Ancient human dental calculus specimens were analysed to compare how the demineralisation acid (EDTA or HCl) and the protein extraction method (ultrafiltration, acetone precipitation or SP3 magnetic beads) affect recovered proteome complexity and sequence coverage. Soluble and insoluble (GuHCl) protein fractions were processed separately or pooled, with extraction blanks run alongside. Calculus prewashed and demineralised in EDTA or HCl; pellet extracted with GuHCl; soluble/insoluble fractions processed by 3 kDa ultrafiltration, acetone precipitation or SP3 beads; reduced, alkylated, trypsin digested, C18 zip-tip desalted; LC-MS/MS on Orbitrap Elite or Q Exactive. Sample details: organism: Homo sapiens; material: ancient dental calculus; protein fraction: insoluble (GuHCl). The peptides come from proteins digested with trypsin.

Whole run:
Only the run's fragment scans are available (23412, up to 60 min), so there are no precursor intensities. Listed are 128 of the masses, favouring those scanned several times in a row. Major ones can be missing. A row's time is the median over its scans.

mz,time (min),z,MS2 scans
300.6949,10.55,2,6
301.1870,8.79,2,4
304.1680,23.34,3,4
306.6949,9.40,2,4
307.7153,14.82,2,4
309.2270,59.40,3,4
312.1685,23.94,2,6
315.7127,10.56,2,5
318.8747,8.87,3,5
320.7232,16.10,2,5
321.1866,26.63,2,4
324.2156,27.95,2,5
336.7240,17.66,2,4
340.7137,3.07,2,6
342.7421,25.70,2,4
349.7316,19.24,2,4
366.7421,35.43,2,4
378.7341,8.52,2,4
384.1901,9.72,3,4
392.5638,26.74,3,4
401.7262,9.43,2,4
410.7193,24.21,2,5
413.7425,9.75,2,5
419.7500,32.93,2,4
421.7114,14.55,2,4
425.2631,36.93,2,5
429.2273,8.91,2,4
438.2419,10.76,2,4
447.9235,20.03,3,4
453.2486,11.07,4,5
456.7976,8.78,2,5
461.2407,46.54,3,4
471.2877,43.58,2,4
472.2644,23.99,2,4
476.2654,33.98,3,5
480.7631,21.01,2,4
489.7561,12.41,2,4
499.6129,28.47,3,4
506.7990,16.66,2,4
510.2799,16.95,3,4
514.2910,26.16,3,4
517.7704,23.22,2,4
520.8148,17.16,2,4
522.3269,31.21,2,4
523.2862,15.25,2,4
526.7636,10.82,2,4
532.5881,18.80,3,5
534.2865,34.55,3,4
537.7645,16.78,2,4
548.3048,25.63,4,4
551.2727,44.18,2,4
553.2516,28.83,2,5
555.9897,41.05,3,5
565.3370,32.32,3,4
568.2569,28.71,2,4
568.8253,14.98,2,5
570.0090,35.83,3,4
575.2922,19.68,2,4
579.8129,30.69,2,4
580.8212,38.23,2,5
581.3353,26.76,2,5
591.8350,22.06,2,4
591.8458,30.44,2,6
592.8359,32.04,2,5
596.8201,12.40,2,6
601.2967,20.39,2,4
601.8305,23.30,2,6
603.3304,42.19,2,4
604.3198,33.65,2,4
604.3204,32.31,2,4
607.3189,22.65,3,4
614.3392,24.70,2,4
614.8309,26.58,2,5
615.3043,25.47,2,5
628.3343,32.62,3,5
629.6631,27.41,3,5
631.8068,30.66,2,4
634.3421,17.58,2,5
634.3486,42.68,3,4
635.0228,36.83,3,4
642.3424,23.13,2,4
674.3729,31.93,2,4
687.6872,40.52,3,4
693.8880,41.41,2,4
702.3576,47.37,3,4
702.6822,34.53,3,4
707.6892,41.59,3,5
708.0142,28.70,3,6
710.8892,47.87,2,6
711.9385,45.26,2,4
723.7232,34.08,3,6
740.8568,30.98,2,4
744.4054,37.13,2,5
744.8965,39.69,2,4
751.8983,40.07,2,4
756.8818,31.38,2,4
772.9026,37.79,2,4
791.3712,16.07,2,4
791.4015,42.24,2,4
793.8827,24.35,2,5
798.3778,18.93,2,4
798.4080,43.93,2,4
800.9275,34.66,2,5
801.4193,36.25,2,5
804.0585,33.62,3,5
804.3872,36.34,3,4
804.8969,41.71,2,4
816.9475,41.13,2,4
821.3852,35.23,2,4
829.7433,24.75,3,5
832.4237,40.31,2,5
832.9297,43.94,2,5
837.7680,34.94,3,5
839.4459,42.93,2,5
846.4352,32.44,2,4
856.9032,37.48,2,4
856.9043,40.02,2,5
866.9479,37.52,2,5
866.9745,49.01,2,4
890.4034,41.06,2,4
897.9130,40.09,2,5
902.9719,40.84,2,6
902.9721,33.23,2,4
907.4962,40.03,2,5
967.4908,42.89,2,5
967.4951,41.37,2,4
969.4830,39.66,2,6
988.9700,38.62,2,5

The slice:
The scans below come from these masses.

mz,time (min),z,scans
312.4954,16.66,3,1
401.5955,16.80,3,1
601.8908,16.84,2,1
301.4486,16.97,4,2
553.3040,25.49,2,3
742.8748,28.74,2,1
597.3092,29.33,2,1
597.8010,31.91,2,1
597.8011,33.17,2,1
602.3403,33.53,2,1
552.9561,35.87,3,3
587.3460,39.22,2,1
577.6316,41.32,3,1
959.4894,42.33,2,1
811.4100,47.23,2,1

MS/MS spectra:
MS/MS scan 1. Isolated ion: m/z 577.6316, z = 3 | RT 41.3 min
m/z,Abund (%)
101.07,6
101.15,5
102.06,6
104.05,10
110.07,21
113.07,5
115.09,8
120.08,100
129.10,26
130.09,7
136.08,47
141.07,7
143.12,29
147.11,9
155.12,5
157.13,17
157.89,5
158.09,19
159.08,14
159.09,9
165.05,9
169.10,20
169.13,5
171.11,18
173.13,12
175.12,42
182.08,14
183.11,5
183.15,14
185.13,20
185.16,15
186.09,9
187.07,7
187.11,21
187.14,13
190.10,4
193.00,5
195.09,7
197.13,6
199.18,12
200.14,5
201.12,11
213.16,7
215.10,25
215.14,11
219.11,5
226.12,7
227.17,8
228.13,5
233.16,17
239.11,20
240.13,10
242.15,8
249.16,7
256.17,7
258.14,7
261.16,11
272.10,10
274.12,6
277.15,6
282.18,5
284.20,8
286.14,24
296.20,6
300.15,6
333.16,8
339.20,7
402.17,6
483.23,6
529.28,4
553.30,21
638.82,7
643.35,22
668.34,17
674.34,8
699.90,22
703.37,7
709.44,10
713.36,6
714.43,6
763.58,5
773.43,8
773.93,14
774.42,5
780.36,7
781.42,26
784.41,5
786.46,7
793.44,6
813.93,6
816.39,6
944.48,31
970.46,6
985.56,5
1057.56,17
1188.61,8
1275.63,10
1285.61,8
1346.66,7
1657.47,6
Fragment annotation:
104.05 → immonium M
129.10 → y1-H2O
130.09 → y1-NH3
136.08 → immonium Y
147.11 → y1
187.11 → a2
215.10 → b2
242.15 → internal AVA
258.14 → a3
277.15 → y4++
286.14 → b3
553.30 → y4
668.34 → y5
781.42 → y6
944.48 → y7
1057.56 → y8
1188.61 → y9
1275.63 → y10
1346.66 → y11
Plausible peptides: {"VDAVASMLYLDYSRK": "99%"}

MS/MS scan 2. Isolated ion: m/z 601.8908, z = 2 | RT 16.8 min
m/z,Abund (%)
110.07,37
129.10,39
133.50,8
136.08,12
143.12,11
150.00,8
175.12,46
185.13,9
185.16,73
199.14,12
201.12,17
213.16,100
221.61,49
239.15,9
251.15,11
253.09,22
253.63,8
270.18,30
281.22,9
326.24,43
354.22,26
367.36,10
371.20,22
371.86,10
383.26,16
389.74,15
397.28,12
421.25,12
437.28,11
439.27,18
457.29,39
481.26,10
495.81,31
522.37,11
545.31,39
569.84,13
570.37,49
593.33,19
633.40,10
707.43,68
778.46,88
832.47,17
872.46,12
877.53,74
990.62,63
Fragment annotation:
110.07 → immonium H
129.10 → y1-H2O
185.16 → a2
213.16 → b2
251.15 → internal HL
326.24 → b3
354.22 → y6++
389.74 → y7++
397.28 → internal IIVA
421.25 → internal IVAH
439.27 → y8++
457.29 → y4
495.81 → y9++
570.37 → y5
633.40 → b6
707.43 → y6
778.46 → y7
877.53 → y8
990.62 → y9
Plausible peptides: {"VIIVAHLGRPK": "99%"}

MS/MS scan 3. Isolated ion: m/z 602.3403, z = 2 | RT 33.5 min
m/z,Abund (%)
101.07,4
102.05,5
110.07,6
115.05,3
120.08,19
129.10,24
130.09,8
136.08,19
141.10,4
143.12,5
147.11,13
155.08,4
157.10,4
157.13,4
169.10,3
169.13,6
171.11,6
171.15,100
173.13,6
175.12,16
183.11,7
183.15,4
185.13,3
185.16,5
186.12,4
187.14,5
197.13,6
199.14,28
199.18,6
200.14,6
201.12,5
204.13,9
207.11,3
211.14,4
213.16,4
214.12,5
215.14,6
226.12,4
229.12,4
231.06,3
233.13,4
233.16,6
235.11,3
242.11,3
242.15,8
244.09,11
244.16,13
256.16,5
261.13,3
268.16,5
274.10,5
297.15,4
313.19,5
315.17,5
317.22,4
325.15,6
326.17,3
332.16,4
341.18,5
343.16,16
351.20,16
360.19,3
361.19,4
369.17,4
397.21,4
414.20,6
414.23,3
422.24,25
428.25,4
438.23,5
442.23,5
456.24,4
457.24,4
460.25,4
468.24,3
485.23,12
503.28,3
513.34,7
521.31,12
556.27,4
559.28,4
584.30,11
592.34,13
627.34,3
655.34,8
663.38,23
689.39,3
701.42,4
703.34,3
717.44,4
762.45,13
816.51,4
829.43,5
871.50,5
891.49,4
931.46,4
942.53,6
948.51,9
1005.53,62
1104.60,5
Fragment annotation: no assignments
Plausible peptides: none found

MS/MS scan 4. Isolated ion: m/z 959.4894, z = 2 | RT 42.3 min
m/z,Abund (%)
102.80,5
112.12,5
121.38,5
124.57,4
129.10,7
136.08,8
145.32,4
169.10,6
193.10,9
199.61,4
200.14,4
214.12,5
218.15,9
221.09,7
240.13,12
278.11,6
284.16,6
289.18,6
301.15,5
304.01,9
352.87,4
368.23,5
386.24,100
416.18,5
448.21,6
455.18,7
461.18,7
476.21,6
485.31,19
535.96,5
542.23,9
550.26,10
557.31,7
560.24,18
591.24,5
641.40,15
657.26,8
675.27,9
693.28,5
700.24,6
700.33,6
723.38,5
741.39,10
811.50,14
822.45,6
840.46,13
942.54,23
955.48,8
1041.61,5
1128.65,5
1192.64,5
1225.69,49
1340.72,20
Fragment annotation: no assignments
Plausible peptides: no reliable match

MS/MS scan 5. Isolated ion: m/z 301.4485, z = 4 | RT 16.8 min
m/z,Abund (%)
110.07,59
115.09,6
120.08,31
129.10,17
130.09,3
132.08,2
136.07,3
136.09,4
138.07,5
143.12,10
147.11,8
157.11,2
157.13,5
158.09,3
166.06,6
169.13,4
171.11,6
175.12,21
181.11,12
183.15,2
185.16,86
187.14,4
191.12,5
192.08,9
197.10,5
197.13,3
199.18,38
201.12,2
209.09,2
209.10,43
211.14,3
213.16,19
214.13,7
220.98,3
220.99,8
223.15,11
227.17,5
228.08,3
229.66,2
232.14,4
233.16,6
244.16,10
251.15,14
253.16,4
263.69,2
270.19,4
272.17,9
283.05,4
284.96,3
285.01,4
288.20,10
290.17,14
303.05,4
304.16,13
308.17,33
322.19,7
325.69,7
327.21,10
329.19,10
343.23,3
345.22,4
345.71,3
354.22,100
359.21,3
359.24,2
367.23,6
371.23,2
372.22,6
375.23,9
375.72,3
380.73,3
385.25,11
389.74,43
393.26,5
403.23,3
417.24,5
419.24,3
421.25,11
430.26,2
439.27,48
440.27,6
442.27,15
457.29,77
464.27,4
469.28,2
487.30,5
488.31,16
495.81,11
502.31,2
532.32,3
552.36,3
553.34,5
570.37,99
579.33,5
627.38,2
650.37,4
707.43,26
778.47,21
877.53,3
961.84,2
Same neutral mass as scan 2, at another charge and at about the same time. The peaks in common include scan 2's y5, y6, y6++, y7, y7++, y8, y8++ and y9++.
Fragment annotation:
110.07 → immonium H
129.10 → y1-H2O
130.09 → y1-NH3
143.12 → internal VA-CO
147.11 → y1
171.11 → internal VA
181.11 → internal AH-CO
185.16 → a2
199.18 → internal II-CO
209.10 → internal AH
213.16 → b2
214.13 → internal GR
223.15 → internal HL-CO
227.17 → internal II
244.16 → y2
251.15 → internal HL
308.17 → internal VAH
322.19 → internal AHL
327.21 → internal LGR
345.71 → y6-NH3++
354.22 → y6++
389.74 → y7++
421.25 → internal IVAH
439.27 → y8++
457.29 → y4
464.27 → internal HLGR
487.30 → y9-NH3++
495.81 → y9++
552.36 → y10++
553.34 → y5-NH3
570.37 → y5
707.43 → y6
778.47 → y7
877.53 → y8
Plausible peptides: {"VIIVAHLGRPK": "99%"}

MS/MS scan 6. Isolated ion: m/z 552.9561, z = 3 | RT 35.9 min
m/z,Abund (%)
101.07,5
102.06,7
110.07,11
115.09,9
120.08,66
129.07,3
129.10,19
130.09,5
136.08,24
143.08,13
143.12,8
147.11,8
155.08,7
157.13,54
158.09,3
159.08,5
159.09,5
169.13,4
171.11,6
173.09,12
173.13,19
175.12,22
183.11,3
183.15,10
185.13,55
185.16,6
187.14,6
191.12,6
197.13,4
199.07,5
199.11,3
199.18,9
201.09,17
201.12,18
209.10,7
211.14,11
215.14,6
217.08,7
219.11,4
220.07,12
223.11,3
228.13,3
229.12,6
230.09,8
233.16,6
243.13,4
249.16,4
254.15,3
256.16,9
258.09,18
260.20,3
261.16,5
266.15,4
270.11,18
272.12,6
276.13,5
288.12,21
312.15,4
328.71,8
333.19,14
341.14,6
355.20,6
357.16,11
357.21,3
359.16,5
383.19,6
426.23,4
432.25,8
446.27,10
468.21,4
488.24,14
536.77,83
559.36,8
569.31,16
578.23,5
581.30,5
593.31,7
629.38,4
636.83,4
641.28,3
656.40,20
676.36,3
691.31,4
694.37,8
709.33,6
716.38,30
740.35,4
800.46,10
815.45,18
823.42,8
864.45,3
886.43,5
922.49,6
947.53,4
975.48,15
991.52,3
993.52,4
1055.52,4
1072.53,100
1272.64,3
Fragment annotation:
102.06 → immonium E
129.10 → y1-H2O
130.09 → y1-NH3
147.11 → y1
158.09 → a2
355.20 → y3-H2O
536.77 → y9++
593.31 → y10++
1072.53 → y9
Plausible peptides: {"ANVNALLDRAEDPEK via the M+2 peak": "40%"}

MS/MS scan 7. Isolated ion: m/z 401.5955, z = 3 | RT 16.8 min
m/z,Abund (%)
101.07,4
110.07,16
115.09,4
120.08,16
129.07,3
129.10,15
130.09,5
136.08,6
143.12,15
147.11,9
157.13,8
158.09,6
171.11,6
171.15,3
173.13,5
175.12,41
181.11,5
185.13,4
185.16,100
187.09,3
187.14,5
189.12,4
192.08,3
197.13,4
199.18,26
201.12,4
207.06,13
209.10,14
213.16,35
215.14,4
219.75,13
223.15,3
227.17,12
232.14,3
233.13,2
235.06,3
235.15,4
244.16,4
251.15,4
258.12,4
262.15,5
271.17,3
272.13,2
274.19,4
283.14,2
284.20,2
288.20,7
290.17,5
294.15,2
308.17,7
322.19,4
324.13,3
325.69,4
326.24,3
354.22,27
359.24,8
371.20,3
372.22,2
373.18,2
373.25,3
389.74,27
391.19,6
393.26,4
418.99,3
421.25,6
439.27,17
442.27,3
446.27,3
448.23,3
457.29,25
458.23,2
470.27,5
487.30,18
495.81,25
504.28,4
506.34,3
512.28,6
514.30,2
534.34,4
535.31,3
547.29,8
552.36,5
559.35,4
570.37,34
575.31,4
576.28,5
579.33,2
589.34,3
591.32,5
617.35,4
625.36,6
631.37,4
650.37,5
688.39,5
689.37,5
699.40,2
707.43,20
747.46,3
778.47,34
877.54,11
Same neutral mass as scan 5, in a different charge state and at about the same time. Recurring here: scan 5's y6, y6++, y7, y7++, y8, y8++, y9++ and y10++.
Fragment annotation:
110.07 → immonium H
129.10 → y1-H2O
130.09 → y1-NH3
143.12 → internal VA-CO
147.11 → y1
171.11 → internal VA
181.11 → internal AH-CO
185.16 → a2
199.18 → internal II-CO
209.10 → internal AH
213.16 → b2
223.15 → internal HL-CO
227.17 → internal II
244.16 → y2
251.15 → internal HL
284.20 → internal IVA
308.17 → internal VAH
322.19 → internal AHL
326.24 → b3
354.22 → y6++
389.74 → y7++
421.25 → internal IVAH
439.27 → y8++
457.29 → y4
487.30 → y9-NH3++
495.81 → y9++
552.36 → y10++
570.37 → y5
707.43 → y6
778.47 → y7
877.54 → y8
Plausible peptides: {"VIIVAHLGRPK": "99%"}

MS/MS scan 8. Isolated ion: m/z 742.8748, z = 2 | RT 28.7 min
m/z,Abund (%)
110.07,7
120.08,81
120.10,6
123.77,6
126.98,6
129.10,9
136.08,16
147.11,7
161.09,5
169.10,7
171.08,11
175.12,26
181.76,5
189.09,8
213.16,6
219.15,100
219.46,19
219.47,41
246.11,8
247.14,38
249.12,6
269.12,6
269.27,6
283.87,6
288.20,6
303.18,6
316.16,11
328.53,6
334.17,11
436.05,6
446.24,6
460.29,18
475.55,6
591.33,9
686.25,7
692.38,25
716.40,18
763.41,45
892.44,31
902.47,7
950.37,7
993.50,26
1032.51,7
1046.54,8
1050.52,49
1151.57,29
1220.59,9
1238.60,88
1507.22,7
Fragment annotation:
120.08 → immonium F
161.09 → internal ST-CO
171.08 → internal ST-H2O
189.09 → internal ST
219.15 → a2
246.11 → internal STG
247.14 → b2
288.20 → y2
316.16 → b3-H2O
334.17 → b3
460.29 → y4
591.33 → y5
692.38 → y6
763.41 → y7
892.44 → y8
993.50 → y9
1032.51 → y10-H2O
1050.52 → y10
1151.57 → y11
1220.59 → y12-H2O
1238.60 → y12
Plausible peptides: {"FVSTGTEATMTAVR(me)": "30%"}

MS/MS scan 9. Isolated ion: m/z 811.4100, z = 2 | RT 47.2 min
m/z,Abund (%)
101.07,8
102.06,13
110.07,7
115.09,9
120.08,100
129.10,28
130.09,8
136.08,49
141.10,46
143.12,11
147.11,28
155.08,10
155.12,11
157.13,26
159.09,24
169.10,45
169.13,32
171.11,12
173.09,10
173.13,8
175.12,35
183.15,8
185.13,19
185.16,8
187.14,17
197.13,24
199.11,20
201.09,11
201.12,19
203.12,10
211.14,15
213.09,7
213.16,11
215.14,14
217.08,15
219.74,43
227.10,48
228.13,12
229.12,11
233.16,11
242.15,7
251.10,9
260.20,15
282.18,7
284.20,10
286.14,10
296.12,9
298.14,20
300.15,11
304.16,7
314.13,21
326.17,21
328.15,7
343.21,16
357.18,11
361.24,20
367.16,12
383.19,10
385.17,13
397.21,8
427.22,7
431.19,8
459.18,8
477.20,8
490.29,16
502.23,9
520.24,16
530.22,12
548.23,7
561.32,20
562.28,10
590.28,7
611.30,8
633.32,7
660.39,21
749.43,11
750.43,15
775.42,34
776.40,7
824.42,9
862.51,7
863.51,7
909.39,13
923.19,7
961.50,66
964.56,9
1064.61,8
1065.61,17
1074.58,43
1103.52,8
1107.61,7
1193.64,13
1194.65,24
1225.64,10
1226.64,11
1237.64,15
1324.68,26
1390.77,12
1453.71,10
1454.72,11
Fragment annotation:
102.06 → immonium E
129.10 → y1-H2O
130.09 → y1-NH3
136.08 → immonium Y
141.10 → a2
147.11 → y1
159.09 → immonium W
169.10 → b2
260.20 → y2
286.14 → internal DVA
296.12 → internal PES-H2O
298.14 → b3
300.15 → internal VAE
314.13 → internal PES
357.18 → a4
361.24 → y3
367.16 → b4-H2O
385.17 → b4
477.20 → internal PESY
490.29 → y4
520.24 → a5
530.22 → b5-H2O
548.23 → b5
561.32 → y5
590.28 → internal PESYL
660.39 → y6
775.42 → y7
961.50 → y8
1074.58 → y9
1237.64 → y10
1324.68 → y11
1453.71 → y12
1454.72 → y12 iso1
Plausible peptides: {"APESYLWDVAETIK": "99%"}

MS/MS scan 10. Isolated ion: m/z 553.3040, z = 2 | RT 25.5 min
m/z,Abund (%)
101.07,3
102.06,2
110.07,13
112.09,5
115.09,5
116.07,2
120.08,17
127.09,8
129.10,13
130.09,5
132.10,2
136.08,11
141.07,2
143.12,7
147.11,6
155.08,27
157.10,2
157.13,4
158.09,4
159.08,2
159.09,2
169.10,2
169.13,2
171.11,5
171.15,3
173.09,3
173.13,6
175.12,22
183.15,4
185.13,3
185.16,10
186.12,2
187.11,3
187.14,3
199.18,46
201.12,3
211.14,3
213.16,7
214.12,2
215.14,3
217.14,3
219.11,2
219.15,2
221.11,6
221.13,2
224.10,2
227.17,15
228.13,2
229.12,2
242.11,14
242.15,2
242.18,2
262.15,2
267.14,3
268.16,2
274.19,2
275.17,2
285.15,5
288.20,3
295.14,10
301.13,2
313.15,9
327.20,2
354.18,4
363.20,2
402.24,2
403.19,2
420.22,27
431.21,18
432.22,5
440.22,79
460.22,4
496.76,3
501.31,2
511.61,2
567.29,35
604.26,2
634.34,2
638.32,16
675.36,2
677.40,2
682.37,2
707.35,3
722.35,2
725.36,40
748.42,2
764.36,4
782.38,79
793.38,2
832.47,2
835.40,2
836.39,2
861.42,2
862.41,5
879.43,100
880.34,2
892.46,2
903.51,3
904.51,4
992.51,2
Fragment annotation:
112.09 → immonium R-NH3
120.08 → immonium F
127.09 → internal PG-CO
141.07 → internal SA-H2O
155.08 → internal PG
158.09 → y1-NH3
159.08 → internal SA
175.12 → y1
183.15 → internal LP-CO
199.18 → a2
211.14 → internal LP
219.11 → internal AF
224.10 → internal PGS-H2O
227.17 → b2
242.11 → internal PGS
262.15 → y2
268.16 → internal LPG
313.15 → internal PGSA
354.18 → y7-H2O++
363.20 → y3
403.19 → y4-NH3
420.22 → y4
431.21 → y9-H2O++
440.22 → y9++
460.22 → internal PGSAF
496.76 → y10++
567.29 → y5
638.32 → y6
707.35 → y7-H2O
725.36 → y7
764.36 → y8-H2O
782.38 → y8
861.42 → y9-H2O
862.41 → y9-NH3
879.43 → y9
992.51 → y10
Plausible peptides: {"ILPGSAFGTSR": "99%"}

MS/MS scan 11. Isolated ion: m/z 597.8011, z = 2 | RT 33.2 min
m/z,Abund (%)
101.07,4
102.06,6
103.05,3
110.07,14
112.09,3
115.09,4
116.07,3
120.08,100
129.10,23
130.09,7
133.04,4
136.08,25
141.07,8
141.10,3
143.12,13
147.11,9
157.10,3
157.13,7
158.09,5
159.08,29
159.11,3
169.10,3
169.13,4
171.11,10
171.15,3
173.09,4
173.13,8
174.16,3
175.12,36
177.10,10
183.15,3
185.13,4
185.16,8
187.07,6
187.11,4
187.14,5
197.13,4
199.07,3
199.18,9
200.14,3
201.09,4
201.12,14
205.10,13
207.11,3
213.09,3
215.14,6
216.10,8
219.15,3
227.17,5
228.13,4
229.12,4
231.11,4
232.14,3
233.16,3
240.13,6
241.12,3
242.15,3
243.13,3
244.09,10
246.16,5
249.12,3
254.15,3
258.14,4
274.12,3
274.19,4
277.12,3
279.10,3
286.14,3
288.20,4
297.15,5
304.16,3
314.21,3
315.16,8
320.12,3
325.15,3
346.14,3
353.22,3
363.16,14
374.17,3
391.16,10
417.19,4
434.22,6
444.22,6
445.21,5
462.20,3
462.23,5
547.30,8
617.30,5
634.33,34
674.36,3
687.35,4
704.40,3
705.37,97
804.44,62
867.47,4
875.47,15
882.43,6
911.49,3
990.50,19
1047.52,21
Fragment annotation:
112.09 → immonium R-NH3
120.08 → immonium F
133.04 → immonium C(cam)
141.07 → internal AS-H2O
143.12 → internal AV-CO
158.09 → y1-NH3
159.08 → internal AS
171.11 → internal AV
173.13 → internal SL-CO
175.12 → y1
177.10 → a2
187.07 → internal N(deam)A
201.12 → internal SL
205.10 → b2
240.13 → internal VAS-H2O
242.15 → internal AVA
244.09 → internal GN(deam)A
258.14 → internal VAS
274.12 → internal LC(cam)
274.19 → y2
286.14 → internal N(deam)AV
320.12 → b3
363.16 → a4
391.16 → b4
417.19 → y3-NH3
434.22 → y3
547.30 → y4
617.30 → y5-NH3
634.33 → y5
687.35 → y6-H2O
705.37 → y6
804.44 → y7
875.47 → y8
990.50 → y9
1047.52 → y10
Plausible peptides: {"FGN(deam)AVASLC(cam)VR": "99%"}

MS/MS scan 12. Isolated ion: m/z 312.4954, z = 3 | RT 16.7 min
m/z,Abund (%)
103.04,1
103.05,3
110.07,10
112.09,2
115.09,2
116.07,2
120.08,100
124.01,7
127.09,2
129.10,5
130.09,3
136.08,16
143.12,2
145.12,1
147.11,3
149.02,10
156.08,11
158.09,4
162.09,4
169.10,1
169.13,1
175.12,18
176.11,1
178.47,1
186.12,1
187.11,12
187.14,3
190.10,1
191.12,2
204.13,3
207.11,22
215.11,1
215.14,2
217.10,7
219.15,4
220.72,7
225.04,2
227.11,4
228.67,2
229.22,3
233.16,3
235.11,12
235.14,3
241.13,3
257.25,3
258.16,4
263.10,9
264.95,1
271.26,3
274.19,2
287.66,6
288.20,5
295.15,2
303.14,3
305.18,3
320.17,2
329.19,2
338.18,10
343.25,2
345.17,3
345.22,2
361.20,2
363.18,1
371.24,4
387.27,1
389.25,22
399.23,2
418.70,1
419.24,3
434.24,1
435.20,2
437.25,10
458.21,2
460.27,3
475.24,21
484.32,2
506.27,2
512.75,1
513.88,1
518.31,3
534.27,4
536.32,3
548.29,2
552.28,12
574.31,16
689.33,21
Fragment annotation: no assignments
Plausible peptides: not identified

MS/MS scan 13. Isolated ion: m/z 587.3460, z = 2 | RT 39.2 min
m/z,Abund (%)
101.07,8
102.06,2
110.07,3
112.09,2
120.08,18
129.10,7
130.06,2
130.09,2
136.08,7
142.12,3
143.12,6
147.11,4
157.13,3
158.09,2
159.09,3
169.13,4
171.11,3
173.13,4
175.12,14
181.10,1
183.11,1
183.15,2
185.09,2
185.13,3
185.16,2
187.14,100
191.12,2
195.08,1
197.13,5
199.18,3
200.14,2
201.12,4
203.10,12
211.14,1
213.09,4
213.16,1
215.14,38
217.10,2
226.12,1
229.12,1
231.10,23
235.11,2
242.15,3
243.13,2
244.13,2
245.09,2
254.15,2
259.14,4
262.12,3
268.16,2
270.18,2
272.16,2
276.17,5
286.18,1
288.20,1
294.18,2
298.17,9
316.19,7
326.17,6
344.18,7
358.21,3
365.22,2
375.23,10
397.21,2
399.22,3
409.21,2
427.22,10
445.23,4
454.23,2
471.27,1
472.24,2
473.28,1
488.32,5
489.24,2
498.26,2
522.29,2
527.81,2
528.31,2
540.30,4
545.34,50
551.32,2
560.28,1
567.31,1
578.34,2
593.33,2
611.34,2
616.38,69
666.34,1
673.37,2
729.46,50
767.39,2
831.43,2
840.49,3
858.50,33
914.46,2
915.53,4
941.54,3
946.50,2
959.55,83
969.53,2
Fragment annotation:
102.06 → immonium E
112.09 → immonium R-NH3
158.09 → y1-NH3
175.12 → y1
187.14 → a2
197.13 → b2-H2O
215.14 → b2
254.15 → internal LAS-H2O
259.14 → y2-NH3
268.16 → b3-H2O
272.16 → internal LAS
276.17 → y2
286.18 → b3
358.21 → y3-NH3
375.23 → y3
397.21 → b4-H2O
471.27 → y9-H2O++
488.32 → y4
527.81 → y10-H2O++
528.31 → y10-H2O++ iso1
578.34 → parent-H2O++
941.54 → y9-H2O
959.55 → y9
Plausible peptides: {"TLAELASIVTR": "90%"}

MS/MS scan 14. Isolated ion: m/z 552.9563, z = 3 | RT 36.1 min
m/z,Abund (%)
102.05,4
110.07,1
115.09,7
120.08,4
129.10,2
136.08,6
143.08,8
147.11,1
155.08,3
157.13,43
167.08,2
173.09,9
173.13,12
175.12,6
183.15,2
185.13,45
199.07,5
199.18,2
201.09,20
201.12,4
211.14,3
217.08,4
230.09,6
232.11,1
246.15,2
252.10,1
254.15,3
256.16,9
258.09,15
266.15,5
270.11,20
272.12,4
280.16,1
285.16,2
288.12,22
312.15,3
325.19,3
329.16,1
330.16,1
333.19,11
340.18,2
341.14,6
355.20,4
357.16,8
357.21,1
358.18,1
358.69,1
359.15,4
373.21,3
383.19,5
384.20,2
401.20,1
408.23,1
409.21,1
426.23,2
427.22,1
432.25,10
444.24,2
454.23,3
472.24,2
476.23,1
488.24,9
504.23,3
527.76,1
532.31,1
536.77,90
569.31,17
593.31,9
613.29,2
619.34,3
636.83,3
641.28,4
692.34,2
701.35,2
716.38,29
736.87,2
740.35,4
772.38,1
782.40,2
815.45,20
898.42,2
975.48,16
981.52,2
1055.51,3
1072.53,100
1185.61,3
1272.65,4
Fragment annotation: no assignments
Plausible peptides: no reliable match

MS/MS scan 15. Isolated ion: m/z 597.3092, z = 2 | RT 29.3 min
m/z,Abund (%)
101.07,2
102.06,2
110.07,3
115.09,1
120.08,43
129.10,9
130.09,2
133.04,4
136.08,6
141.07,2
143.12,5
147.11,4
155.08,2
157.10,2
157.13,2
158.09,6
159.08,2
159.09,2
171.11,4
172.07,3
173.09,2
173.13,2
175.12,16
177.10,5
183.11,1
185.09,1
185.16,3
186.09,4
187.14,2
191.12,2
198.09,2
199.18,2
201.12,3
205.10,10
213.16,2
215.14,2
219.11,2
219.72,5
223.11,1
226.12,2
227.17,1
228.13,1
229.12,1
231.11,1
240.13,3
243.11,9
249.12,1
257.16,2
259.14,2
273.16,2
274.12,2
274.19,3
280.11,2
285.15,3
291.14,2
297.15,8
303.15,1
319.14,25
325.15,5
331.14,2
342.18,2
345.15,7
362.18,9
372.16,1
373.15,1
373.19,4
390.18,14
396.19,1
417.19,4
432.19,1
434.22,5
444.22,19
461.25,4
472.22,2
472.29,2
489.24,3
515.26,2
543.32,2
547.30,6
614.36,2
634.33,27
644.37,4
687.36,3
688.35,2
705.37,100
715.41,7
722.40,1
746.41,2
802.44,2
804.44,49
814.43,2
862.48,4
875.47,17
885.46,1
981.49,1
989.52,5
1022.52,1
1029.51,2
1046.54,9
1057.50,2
Relative to scan 11, this peptide measures about 0.98 Da lighter. The peaks in common include that scan's y1, y2, y3, y4, y5, y6, y7 and y8. Moved by the same mass: scan 11's b3 to 319.14, b4 to 390.18, y9 to 989.52, y10 to 1046.54.
Fragment annotation:
120.08 → immonium F
133.04 → immonium C(cam)
141.07 → internal AS-H2O
143.12 → internal AV-CO
158.09 → y1-NH3
159.08 → internal AS
171.11 → internal AV
172.07 → internal GN
173.13 → internal SL-CO
175.12 → y1
177.10 → a2
183.11 → internal SL-H2O
186.09 → internal NA
201.12 → internal SL
205.10 → b2
243.11 → internal GNA
257.16 → y2-NH3
274.19 → y2
285.15 → internal NAV
291.14 → a3
319.14 → b3
342.18 → internal GNAV
362.18 → a4
372.16 → b4-H2O
373.15 → b4-NH3
390.18 → b4
417.19 → y3-NH3
432.19 → internal ASLC(cam)
434.22 → y3
461.25 → a5
472.22 → b5-NH3
489.24 → b5
515.26 → y10-NH3++
547.30 → y4
634.33 → y5
687.36 → y6-H2O
688.35 → y6-NH3
705.37 → y6
804.44 → y7
875.47 → y8
989.52 → y9
1029.51 → y10-NH3
1046.54 → y10
Plausible peptides: {"FGNAVASLC(cam)VR": "99%"}

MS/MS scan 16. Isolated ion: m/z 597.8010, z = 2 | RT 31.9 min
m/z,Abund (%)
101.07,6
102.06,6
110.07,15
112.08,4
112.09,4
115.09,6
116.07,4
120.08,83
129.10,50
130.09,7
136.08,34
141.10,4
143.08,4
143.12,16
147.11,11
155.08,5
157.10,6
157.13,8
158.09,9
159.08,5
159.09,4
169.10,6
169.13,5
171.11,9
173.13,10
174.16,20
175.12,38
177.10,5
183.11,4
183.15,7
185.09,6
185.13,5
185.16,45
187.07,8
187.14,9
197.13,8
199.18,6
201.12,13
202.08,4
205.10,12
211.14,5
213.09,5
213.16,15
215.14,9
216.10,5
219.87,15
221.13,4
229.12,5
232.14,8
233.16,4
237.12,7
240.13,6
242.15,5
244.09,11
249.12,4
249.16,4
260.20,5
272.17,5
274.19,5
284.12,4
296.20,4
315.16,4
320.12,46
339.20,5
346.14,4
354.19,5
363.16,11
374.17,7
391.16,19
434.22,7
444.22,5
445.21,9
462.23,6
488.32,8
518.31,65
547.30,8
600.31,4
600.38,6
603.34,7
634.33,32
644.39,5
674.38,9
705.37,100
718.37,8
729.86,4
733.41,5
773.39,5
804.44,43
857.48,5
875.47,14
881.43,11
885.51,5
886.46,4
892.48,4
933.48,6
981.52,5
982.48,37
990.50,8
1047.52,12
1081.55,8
Same precursor as scan 11. Shared peaks include scan 11's y3, y4, y5, y6, y7, y8, y9 and y10.
Fragment annotation:
112.09 → immonium R-NH3
120.08 → immonium F
158.09 → y1-NH3
175.12 → y1
177.10 → a2
205.10 → b2
242.15 → internal AVA
244.09 → internal GN(deam)A
274.19 → y2
320.12 → b3
363.16 → a4
391.16 → b4
434.22 → y3
547.30 → y4
634.33 → y5
705.37 → y6
804.44 → y7
875.47 → y8
990.50 → y9
1047.52 → y10
Plausible peptides: {"FGN(deam)AVASLC(cam)VR": "99%"}

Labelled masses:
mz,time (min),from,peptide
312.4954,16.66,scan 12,unknown
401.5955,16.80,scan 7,VIIVAHLGRPK
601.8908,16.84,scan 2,VIIVAHLGRPK
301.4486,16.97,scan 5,VIIVAHLGRPK
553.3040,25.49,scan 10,ILPGSAFGTSR
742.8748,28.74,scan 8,FVSTGTEATMTAVR(me) (only a guess)
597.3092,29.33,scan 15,FGNAVASLC(cam)VR
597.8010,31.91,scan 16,FGN(deam)AVASLC(cam)VR
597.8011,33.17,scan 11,FGN(deam)AVASLC(cam)VR
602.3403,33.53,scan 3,unknown
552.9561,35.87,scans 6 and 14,ANVNALLDRAEDPEK via the M+2 peak (only a guess)
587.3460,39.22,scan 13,TLAELASIVTR
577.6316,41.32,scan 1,VDAVASMLYLDYSRK
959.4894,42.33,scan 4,unknown
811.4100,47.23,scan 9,APESYLWDVAETIK